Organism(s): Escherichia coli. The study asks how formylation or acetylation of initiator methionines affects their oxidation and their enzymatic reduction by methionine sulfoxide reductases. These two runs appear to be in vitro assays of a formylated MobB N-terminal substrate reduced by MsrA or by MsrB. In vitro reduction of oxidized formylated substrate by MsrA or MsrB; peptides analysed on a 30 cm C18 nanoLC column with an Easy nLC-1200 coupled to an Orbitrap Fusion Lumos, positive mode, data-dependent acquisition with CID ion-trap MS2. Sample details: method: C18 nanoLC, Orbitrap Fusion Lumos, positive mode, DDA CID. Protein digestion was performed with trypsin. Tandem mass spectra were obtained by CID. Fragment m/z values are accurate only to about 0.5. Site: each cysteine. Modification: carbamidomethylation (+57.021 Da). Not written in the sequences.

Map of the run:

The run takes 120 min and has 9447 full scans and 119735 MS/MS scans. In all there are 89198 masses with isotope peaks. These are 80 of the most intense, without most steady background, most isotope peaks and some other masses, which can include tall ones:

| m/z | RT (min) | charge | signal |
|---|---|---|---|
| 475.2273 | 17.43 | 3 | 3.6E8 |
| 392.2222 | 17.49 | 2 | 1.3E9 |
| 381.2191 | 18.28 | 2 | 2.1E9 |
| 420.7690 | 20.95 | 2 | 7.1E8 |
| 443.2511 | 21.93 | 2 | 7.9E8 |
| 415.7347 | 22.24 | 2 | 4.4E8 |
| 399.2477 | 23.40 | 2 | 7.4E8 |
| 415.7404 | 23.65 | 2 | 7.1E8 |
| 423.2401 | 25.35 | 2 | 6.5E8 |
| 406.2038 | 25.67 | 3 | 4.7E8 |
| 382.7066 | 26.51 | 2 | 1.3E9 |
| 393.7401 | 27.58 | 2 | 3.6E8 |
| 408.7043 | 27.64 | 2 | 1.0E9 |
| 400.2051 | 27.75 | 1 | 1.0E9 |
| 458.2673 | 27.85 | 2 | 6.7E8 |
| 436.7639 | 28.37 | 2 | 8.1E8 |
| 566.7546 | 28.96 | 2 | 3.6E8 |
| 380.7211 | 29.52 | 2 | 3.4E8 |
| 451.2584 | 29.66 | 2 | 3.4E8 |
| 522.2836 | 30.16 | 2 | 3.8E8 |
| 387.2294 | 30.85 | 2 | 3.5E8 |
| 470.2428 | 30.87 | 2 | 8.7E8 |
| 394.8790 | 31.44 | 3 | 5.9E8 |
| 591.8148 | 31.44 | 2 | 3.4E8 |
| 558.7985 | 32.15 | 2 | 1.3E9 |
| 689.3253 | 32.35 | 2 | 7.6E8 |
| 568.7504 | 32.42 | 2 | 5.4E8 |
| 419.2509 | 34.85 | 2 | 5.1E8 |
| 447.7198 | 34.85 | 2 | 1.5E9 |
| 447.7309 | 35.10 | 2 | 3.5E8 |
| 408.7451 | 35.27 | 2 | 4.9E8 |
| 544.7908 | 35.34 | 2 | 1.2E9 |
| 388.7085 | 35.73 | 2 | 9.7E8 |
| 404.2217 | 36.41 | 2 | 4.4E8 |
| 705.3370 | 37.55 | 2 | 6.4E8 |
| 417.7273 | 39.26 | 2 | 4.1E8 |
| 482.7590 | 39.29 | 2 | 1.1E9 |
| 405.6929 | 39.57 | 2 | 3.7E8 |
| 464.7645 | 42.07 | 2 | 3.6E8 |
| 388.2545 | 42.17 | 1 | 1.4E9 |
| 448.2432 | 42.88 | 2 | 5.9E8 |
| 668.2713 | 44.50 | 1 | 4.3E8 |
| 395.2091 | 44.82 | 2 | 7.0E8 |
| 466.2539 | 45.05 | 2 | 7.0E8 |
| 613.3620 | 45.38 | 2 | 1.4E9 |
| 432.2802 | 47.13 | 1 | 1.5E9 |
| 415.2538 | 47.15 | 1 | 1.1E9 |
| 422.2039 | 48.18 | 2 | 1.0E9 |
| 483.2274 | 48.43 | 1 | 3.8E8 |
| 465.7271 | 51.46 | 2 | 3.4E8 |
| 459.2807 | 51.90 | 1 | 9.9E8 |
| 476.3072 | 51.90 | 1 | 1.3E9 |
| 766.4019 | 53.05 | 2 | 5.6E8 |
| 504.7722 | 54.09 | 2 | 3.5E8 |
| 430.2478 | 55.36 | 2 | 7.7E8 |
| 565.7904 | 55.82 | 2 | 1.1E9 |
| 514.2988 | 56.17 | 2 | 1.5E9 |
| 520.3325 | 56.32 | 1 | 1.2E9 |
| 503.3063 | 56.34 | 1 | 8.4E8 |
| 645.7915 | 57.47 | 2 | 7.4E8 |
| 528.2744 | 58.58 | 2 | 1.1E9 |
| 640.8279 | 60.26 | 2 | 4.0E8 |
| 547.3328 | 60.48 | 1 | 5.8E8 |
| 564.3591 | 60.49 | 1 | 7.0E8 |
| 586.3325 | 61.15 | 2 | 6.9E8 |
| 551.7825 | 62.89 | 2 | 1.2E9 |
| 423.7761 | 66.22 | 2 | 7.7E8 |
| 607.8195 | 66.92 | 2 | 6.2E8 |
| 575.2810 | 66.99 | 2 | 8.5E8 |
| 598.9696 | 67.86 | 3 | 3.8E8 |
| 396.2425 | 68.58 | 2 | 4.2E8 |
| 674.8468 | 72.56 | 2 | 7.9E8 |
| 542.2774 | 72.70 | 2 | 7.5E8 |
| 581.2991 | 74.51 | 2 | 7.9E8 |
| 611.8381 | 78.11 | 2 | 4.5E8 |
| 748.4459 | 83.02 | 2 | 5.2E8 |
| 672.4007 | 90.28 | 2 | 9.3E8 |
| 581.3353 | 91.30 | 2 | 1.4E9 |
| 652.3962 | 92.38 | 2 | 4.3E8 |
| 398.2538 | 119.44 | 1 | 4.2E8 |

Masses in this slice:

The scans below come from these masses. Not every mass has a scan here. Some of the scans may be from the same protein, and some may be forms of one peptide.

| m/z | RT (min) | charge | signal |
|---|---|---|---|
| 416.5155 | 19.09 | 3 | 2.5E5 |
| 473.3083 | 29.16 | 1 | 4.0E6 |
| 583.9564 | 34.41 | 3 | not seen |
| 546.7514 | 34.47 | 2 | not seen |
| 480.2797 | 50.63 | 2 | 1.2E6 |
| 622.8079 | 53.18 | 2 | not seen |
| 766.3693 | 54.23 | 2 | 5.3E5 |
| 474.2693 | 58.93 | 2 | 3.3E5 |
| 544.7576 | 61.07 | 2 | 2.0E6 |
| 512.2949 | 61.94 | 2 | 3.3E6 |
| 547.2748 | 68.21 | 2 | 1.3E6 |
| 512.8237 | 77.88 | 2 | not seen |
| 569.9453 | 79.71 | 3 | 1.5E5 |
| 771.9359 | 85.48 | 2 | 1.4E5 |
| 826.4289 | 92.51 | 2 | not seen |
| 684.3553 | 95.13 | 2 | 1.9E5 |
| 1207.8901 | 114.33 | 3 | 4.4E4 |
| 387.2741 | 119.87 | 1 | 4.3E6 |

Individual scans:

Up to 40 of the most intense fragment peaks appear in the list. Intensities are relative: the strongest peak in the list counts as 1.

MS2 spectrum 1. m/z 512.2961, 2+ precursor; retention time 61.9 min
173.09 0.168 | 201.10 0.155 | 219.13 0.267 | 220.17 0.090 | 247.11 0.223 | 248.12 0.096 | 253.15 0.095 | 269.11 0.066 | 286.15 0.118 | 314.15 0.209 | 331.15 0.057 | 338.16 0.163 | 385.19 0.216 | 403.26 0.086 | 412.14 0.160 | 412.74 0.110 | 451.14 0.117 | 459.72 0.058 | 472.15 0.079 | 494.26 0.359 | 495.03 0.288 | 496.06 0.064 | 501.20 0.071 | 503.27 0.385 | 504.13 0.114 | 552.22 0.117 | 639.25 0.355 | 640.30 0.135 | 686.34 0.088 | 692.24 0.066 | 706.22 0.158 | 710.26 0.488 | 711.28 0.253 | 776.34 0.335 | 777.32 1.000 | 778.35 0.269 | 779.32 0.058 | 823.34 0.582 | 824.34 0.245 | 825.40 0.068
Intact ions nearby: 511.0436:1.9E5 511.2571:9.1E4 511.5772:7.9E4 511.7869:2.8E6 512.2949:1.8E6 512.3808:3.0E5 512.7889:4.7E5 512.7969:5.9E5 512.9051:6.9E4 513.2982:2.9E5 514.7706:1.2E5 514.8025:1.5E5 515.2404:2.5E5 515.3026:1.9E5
Possible peptides:
1) SLIASTLYR - 99%
Source protein: Uridine kinase (udk, P0A8F6)
Matched peaks:
338.16,y2
451.14,y3
552.22,y4
639.25,y5
710.26,y6
823.34,y7
412.14,y7 2+
201.10,b2
314.15,b3
385.19,b4
472.15,b5
686.34,b7
692.24,y6-H2O
403.26,y7-H2O 2+
459.72,y8-H2O 2+
173.09,a2
286.15,a3
503.27,prec-H2O 2+
640.30,y5 isotope
711.28,y6 isotope
824.34,y7 isotope

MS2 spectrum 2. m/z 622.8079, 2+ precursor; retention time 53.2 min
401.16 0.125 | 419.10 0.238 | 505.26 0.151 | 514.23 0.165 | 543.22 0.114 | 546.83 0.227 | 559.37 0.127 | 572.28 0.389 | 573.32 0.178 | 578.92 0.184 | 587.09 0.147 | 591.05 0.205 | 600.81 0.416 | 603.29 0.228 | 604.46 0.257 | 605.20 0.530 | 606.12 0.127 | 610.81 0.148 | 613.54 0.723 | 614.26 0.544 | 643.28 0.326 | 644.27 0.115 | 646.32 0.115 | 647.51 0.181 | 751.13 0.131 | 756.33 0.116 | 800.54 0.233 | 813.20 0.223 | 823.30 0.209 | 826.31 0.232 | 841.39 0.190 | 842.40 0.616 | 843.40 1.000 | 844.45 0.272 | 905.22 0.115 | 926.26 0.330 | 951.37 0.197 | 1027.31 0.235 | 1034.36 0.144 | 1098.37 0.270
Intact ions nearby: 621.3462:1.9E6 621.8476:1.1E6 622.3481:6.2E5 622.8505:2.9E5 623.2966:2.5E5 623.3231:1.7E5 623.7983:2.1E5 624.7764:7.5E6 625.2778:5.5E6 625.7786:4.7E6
Possible peptides:
1) RFDSCFLTAK - 98%
Source protein: Uncharacterized oxidoreductase YhhX (yhhX, P46853)
Matched peaks:
826.31,y7
419.10,b3
813.20,b6
926.26,b7
1027.31,b8
514.23,b8 2+
1098.37,b9
401.16,b3-H2O
613.54,prec-H2O 2+

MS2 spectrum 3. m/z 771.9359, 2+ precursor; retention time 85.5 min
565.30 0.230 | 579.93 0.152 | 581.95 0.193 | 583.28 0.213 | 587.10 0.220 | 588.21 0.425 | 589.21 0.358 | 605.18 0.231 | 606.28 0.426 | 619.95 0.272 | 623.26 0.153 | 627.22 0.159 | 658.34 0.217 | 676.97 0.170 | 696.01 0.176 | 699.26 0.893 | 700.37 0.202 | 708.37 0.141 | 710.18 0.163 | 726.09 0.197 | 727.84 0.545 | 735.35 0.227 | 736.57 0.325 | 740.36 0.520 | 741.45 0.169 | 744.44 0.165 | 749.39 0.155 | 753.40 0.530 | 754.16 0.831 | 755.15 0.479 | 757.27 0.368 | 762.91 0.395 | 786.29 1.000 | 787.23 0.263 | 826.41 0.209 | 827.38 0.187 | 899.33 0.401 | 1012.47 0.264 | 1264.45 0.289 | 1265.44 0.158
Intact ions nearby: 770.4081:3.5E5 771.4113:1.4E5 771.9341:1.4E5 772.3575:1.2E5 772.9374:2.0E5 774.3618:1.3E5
Possible peptides:
1) VVANFLLSPDAQLR - 90%
Source protein: Protein YnjB (ynjB, P76223)
Matched peaks:
699.26,y6
786.29,y7
899.33,y8
1012.47,y9
757.27,b7
627.22,b6-NH3
740.36,b7-NH3
826.41,b8-H2O
762.91,prec-H2O 2+
700.37,y6 isotope
741.45,b7-NH3 isotope
787.23,y7 isotope

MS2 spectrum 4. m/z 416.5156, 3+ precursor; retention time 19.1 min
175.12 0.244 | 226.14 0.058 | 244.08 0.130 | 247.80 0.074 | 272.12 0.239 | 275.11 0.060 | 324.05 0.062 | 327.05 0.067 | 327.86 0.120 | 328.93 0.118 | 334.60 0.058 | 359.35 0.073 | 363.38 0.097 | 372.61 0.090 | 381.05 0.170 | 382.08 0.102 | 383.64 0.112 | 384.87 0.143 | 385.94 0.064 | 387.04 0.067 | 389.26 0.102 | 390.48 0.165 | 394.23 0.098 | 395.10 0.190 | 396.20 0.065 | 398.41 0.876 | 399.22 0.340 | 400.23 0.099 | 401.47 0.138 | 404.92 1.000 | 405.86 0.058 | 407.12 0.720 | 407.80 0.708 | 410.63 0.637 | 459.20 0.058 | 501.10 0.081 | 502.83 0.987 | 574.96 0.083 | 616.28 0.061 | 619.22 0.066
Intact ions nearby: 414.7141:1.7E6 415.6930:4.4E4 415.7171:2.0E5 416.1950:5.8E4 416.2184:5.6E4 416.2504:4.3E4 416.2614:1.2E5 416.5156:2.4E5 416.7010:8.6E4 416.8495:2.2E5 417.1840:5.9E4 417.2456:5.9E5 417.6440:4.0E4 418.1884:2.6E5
Possible peptides:
1) DQSHLSM[Oxidation]EER - 95%
Source protein: Uridine kinase (udk, P0A8F6)
Matched peaks:
175.12,y1
459.20,y7 2+
502.83,y8 2+
244.08,b2
226.14,b2-H2O
410.63,prec-H2O 3+

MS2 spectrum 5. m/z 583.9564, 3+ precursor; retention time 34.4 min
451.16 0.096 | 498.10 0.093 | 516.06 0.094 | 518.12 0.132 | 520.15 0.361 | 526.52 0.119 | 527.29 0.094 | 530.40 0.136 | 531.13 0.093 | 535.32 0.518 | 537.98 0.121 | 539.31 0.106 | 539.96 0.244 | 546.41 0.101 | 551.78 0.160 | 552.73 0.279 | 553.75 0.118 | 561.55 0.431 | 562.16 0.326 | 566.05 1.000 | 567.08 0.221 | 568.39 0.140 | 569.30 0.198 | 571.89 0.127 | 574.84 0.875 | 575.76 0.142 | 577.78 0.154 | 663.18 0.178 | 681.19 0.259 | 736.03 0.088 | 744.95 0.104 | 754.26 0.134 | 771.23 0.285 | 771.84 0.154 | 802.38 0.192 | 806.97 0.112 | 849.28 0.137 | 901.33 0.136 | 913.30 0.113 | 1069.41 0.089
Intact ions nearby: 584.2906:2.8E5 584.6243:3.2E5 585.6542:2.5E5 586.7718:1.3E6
Possible peptides:
1) HALEETPAFQQHVDK - 99%
Source protein: Proline/betaine transporter (proP, P0C0L8)
Matched peaks:
498.10,y4
754.26,y6
901.33,y7
1069.41,y9
535.32,y9 2+
771.23,y13 2+
806.97,y14 2+
681.19,b6
849.28,b8
744.95,b13 2+
802.38,b14 2+
663.18,b6-H2O
451.16,b4 or y7 2+

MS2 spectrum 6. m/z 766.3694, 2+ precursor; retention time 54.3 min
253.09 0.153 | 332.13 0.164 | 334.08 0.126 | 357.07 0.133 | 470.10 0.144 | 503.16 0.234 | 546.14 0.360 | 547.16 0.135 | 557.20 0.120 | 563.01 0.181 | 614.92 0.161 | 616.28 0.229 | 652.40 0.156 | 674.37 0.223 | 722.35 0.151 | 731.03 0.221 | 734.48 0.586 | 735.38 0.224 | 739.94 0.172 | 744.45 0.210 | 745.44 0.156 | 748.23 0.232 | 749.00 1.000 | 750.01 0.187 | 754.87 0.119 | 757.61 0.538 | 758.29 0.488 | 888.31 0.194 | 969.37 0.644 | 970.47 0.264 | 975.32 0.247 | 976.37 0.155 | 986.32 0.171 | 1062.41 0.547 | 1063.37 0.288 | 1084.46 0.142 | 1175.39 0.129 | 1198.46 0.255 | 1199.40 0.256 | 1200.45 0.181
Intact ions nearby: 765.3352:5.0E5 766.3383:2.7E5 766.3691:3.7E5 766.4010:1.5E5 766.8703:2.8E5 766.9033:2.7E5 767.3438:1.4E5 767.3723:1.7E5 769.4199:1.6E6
Possible peptides:
1) WM[Oxidation]DNPQQLNTLR - 90%
Source protein: Putative periplasmic trehalase (treA, Q8XDH7)
Matched peaks:
503.16,y4
616.28,y5
744.45,y6
969.37,y8
1198.46,y10
334.08,b2
563.01,b4
546.14,b4-NH3
757.61,prec-H2O 2+
758.29,prec-NH3 2+
547.16,b4-NH3 isotope
970.47,y8 isotope

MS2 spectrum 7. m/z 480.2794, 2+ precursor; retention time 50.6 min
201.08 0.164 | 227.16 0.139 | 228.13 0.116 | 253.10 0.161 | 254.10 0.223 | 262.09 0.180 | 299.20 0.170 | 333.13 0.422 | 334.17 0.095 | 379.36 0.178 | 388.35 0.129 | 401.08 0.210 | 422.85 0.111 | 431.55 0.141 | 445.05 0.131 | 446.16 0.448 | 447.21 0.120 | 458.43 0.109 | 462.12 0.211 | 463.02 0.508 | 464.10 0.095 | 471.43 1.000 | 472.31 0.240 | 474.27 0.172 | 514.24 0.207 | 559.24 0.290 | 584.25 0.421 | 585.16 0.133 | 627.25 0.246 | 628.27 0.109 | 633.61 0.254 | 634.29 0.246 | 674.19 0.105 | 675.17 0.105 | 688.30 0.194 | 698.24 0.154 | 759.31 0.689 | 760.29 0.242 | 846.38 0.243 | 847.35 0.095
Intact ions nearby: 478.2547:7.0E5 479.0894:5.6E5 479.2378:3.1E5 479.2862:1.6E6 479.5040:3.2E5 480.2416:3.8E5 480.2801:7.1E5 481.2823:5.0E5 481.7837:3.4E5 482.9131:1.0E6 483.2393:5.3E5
Possible peptides:
1) ISAELLASR - 99%
Source protein: Ribonuclease D (rnd, P09155)
Matched peaks:
262.09,y2
333.13,y3
446.16,y4
559.24,y5
688.30,y6
759.31,y7
846.38,y8
201.08,b2
401.08,b4
514.24,b5
627.25,b6
698.24,b7
254.10,b3-H2O
471.43,prec-H2O 2+
447.21,y4 isotope
628.27,b6 isotope
760.29,y7 isotope
847.35,y8 isotope

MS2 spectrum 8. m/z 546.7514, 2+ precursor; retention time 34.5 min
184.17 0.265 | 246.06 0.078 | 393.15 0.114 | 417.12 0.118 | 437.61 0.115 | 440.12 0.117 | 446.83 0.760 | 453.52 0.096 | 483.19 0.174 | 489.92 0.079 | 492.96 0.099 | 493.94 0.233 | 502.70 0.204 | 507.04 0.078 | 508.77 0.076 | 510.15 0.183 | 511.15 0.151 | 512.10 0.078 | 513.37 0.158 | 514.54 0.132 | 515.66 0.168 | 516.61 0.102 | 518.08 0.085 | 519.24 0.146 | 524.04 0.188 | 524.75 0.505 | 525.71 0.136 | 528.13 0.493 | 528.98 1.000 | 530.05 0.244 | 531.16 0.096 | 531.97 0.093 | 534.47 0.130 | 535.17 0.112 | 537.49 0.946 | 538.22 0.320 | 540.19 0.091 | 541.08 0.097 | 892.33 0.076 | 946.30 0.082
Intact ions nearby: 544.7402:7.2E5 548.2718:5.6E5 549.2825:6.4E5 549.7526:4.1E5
Possible peptides:
1) EAPDDATFAR - 98%
Source protein: Protein YnjB (ynjB, P76223)
Matched peaks:
246.06,y2
393.15,y3
892.33,y8
446.83,y8 2+
528.13,b5
946.30,y9-NH3
510.15,b5-H2O
537.49,prec-H2O 2+

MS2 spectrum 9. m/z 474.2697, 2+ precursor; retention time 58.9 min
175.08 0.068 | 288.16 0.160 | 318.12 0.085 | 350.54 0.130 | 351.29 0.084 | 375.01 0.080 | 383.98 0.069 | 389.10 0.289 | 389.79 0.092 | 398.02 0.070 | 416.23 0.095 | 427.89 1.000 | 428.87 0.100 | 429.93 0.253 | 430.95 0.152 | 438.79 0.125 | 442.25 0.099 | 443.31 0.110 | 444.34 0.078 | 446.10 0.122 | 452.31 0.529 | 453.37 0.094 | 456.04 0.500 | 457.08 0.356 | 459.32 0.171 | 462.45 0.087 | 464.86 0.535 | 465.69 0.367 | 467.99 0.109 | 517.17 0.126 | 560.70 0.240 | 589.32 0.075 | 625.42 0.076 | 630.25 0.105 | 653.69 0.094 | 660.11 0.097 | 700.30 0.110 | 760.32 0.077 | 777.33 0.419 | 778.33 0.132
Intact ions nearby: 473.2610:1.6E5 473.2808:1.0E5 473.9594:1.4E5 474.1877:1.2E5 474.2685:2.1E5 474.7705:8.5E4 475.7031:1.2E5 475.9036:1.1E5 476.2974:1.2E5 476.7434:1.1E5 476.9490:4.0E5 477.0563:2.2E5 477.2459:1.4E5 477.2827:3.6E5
Possible peptides:
1) AVFIDNIR - 99%
Source protein: 2-oxo-tetronate isomerase (otnI, Q46891)
Matched peaks:
175.08,y1
288.16,y2
517.17,y4
630.25,y5
777.33,y6
389.10,y6 2+
438.79,y7 2+
318.12,b3
660.11,b6
760.32,y6-NH3
464.86,prec-H2O 2+
778.33,y6 isotope

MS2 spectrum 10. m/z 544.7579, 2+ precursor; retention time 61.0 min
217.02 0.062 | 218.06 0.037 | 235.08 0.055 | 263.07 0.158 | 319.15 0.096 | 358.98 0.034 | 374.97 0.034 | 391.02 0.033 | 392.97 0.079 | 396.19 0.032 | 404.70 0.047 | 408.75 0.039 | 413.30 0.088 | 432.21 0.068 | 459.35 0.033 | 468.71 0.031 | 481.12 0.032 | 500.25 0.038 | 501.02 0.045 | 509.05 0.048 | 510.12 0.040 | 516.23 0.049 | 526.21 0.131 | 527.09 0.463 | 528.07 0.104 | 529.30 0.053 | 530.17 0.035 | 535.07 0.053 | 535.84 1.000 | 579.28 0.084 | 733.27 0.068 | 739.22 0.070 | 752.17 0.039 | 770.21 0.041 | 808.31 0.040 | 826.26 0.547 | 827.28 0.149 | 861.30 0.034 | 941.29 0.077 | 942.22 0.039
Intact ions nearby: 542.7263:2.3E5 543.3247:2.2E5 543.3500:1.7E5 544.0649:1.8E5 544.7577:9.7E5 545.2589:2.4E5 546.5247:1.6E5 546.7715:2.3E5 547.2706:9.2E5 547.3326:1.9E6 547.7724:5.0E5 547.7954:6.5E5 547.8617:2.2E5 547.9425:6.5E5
Against scan 2, the neutral mass is about 156.10 Da lighter. Recurring here: that scan's y7. Moved by the same mass: that scan's b3 to 263.07 (b2 here), b7 to 770.21 (b6 here).
Possible peptides:
1) FDSCFLTAK - 99%
Source protein: Uncharacterized oxidoreductase YhhX (yhhX, P46853)
Matched peaks:
218.06,y2
319.15,y3
432.21,y4
579.28,y5
739.22,y6
826.26,y7
941.29,y8
263.07,b2
510.12,b4
770.21,b6
808.31,y7-H2O
752.17,b6-H2O
235.08,a2
535.84,prec-H2O 2+
827.28,y7 isotope

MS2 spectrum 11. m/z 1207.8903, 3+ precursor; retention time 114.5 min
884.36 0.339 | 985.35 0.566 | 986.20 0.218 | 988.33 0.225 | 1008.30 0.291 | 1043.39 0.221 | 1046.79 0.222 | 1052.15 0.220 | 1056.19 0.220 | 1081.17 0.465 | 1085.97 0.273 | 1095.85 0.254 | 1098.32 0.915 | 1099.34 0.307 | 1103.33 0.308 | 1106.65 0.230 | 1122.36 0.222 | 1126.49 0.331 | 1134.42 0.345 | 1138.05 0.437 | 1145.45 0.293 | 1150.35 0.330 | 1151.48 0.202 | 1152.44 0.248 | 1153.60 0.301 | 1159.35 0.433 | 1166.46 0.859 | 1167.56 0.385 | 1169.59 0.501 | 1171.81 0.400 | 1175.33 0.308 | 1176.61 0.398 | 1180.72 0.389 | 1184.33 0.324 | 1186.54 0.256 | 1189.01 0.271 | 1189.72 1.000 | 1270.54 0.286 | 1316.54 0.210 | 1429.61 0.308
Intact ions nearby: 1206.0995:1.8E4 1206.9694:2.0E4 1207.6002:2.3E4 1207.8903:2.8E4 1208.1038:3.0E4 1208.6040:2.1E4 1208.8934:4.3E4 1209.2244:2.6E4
Possible peptides: unknown

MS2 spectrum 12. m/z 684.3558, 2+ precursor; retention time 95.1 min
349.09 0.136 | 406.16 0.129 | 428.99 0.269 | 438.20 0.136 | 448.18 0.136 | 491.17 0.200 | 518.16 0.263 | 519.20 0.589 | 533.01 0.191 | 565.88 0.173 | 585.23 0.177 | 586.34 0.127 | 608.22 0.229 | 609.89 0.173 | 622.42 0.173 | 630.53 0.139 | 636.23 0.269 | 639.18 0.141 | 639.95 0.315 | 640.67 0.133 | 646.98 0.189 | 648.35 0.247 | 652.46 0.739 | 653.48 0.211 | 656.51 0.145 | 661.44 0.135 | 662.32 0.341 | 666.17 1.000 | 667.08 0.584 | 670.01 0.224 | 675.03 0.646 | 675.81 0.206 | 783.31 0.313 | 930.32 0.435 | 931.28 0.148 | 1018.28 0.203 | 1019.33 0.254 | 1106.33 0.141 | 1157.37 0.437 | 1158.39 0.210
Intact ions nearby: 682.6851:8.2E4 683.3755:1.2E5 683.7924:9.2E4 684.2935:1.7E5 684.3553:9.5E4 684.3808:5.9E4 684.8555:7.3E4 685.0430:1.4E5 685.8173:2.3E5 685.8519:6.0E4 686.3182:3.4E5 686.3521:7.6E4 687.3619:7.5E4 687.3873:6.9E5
Possible peptides:
1) PLGGLFFGM[Oxidation]LGDK - 75%
2) other - 25%
Source protein: Proline/betaine transporter (proP, P0C0L8), if the peptide is right
Matched peaks:
636.23,y6
783.31,y7
930.32,y8
1157.37,y11
438.20,b5
585.23,b6
675.03,prec-H2O 2+
931.28,y8 isotope
1158.39,y11 isotope

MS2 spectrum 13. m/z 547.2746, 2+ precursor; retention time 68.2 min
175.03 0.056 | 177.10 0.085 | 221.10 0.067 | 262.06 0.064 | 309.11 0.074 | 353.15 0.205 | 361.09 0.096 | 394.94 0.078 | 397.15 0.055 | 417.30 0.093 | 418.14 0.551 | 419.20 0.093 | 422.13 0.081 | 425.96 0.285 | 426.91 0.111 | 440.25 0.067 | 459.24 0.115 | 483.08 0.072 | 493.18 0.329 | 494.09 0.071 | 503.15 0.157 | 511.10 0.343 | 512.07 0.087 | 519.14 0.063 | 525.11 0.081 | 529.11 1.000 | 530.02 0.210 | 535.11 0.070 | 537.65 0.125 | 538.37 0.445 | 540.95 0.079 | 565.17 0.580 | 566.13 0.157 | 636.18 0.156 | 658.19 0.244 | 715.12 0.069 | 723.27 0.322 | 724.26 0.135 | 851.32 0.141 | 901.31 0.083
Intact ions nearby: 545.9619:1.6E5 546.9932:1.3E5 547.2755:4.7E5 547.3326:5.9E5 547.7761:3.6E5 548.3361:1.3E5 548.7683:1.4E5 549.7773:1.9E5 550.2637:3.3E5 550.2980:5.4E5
Possible peptides:
1) ELQSAFGWR - 99%
Source protein: 2-octaprenyl-6-methoxyphenol hydroxylase (ubiH, P25534)
Matched peaks:
175.03,y1
361.09,y2
418.14,y3
565.17,y4
636.18,y5
723.27,y6
851.32,y7
529.11,b5
417.30,y7-H2O 2+
440.25,b4-H2O
511.10,b5-H2O
658.19,b6-H2O
715.12,b7-H2O
901.31,b8-H2O
353.15,b3-H2O or y6-H2O 2+
538.37,prec-H2O 2+
419.20,y3 isotope
512.07,b5-H2O isotope
530.02,b5 isotope
566.13,y4 isotope
724.26,y6 isotope

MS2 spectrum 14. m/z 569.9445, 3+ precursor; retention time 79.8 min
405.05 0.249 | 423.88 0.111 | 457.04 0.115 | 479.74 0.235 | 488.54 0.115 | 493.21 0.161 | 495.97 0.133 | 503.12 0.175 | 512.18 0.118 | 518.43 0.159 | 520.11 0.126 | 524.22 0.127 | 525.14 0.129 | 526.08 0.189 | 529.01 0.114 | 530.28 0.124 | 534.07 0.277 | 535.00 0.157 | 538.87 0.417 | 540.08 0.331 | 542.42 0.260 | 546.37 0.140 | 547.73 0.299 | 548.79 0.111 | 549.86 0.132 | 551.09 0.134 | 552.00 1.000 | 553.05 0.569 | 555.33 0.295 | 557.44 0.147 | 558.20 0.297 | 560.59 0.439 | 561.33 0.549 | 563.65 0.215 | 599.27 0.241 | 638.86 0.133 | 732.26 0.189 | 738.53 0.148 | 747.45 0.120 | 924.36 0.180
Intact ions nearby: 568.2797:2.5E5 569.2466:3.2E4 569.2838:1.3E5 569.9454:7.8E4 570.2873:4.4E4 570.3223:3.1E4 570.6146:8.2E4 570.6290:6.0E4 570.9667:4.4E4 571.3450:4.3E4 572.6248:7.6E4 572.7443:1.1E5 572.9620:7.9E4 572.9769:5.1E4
Possible peptides:
1) DVM[Oxidation]SLAETLTQAQER - 60%
2) other - 40%
Source protein: 2-octaprenyl-6-methoxyphenol hydroxylase (ubiH, P25534), if the peptide is right
Matched peaks:
503.12,y4
732.26,y6
747.45,y13 2+
638.86,b12 2+

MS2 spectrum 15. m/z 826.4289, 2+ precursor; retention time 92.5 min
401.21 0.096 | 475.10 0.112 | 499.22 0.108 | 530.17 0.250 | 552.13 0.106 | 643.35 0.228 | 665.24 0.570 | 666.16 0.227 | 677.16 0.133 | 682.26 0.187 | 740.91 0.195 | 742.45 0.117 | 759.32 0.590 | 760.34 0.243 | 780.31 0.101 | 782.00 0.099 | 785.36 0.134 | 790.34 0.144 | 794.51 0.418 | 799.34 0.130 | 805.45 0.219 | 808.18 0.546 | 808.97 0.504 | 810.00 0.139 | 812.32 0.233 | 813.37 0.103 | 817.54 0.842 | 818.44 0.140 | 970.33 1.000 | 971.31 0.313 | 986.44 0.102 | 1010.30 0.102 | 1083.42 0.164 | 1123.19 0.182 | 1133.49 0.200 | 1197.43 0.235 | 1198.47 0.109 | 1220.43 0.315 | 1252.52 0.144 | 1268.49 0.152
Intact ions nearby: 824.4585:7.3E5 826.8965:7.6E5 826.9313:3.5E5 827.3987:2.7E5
Possible peptides:
1) QLAAANIFPGDM[Oxidation]LFK - 90%
Source protein: Isocitrate dehydrogenase kinase/phosphatase (aceK, Q8X607)
Matched peaks:
970.33,y8
1083.42,y9
1197.43,y10
1268.49,y11
682.26,b7
552.13,b6-NH3
665.24,b7-NH3
812.32,b8-NH3
817.54,prec-H2O 2+
666.16,b7-NH3 isotope
813.37,b8-NH3 isotope
971.31,y8 isotope
1198.47,y10 isotope

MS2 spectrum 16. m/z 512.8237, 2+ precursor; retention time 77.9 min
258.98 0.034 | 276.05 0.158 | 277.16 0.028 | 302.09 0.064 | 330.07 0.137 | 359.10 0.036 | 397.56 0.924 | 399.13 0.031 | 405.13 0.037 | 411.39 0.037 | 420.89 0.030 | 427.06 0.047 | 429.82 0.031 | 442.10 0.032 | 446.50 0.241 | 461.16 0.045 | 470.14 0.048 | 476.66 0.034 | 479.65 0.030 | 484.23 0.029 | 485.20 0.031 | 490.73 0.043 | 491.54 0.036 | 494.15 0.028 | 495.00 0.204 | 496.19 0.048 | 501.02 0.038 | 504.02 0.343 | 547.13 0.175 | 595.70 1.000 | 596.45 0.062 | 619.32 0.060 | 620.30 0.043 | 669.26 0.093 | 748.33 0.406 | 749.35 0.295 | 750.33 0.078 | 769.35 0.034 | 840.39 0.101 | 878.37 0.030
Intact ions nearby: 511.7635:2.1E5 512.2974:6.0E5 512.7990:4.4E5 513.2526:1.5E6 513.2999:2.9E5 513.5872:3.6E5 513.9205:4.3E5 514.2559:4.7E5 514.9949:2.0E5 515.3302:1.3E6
Possible peptides:
1) ALAGELPLLK - 90%
Source protein: ABC transporter ATP-binding protein ModF (modF, P31060)
Matched peaks:
470.14,y4
769.35,y7
840.39,y8
420.89,y8 2+
442.10,b5
504.02,prec-H2O 2+

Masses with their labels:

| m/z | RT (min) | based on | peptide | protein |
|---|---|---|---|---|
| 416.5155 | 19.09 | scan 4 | DQSHLSM[Oxidation]EER | udk |
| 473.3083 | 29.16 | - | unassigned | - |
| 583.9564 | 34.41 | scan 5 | HALEETPAFQQHVDK | proP |
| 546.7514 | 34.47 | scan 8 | EAPDDATFAR | ynjB |
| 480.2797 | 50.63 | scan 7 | ISAELLASR | rnd |
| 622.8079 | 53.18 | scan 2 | RFDSCFLTAK | yhhX |
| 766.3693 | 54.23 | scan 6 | WM[Oxidation]DNPQQLNTLR | treA |
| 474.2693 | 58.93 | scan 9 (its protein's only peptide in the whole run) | AVFIDNIR | otnI (rests on one peptide) |
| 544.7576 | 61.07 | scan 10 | FDSCFLTAK | yhhX |
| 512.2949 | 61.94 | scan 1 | SLIASTLYR | udk |
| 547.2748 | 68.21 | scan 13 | ELQSAFGWR | ubiH |
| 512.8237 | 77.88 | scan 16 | ALAGELPLLK | modF |
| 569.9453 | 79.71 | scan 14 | DVM[Oxidation]SLAETLTQAQER (uncertain) | ubiH, if the peptide is right |
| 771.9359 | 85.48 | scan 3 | VVANFLLSPDAQLR | ynjB |
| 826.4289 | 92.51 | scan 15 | QLAAANIFPGDM[Oxidation]LFK | aceK |
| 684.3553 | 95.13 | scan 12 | PLGGLFFGM[Oxidation]LGDK (uncertain) | proP, if the peptide is right |
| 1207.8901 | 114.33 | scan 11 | unassigned | - |
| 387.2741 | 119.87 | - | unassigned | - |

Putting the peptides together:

- Scans 1 and 4: 2 peptides of Uridine kinase (udk, P0A8F6). These scans cover residues 22-30 and 52-61 of its 213 residues.
- Scans 2 and 10: 2 peptides of Uncharacterized oxidoreductase YhhX (yhhX, P46853). These scans cover residues 126-135 of its 345 residues.
- Scans 3 and 8: 2 peptides of Protein YnjB (ynjB, P76223). These scans cover residues 213-222 and 315-328 of its 388 residues.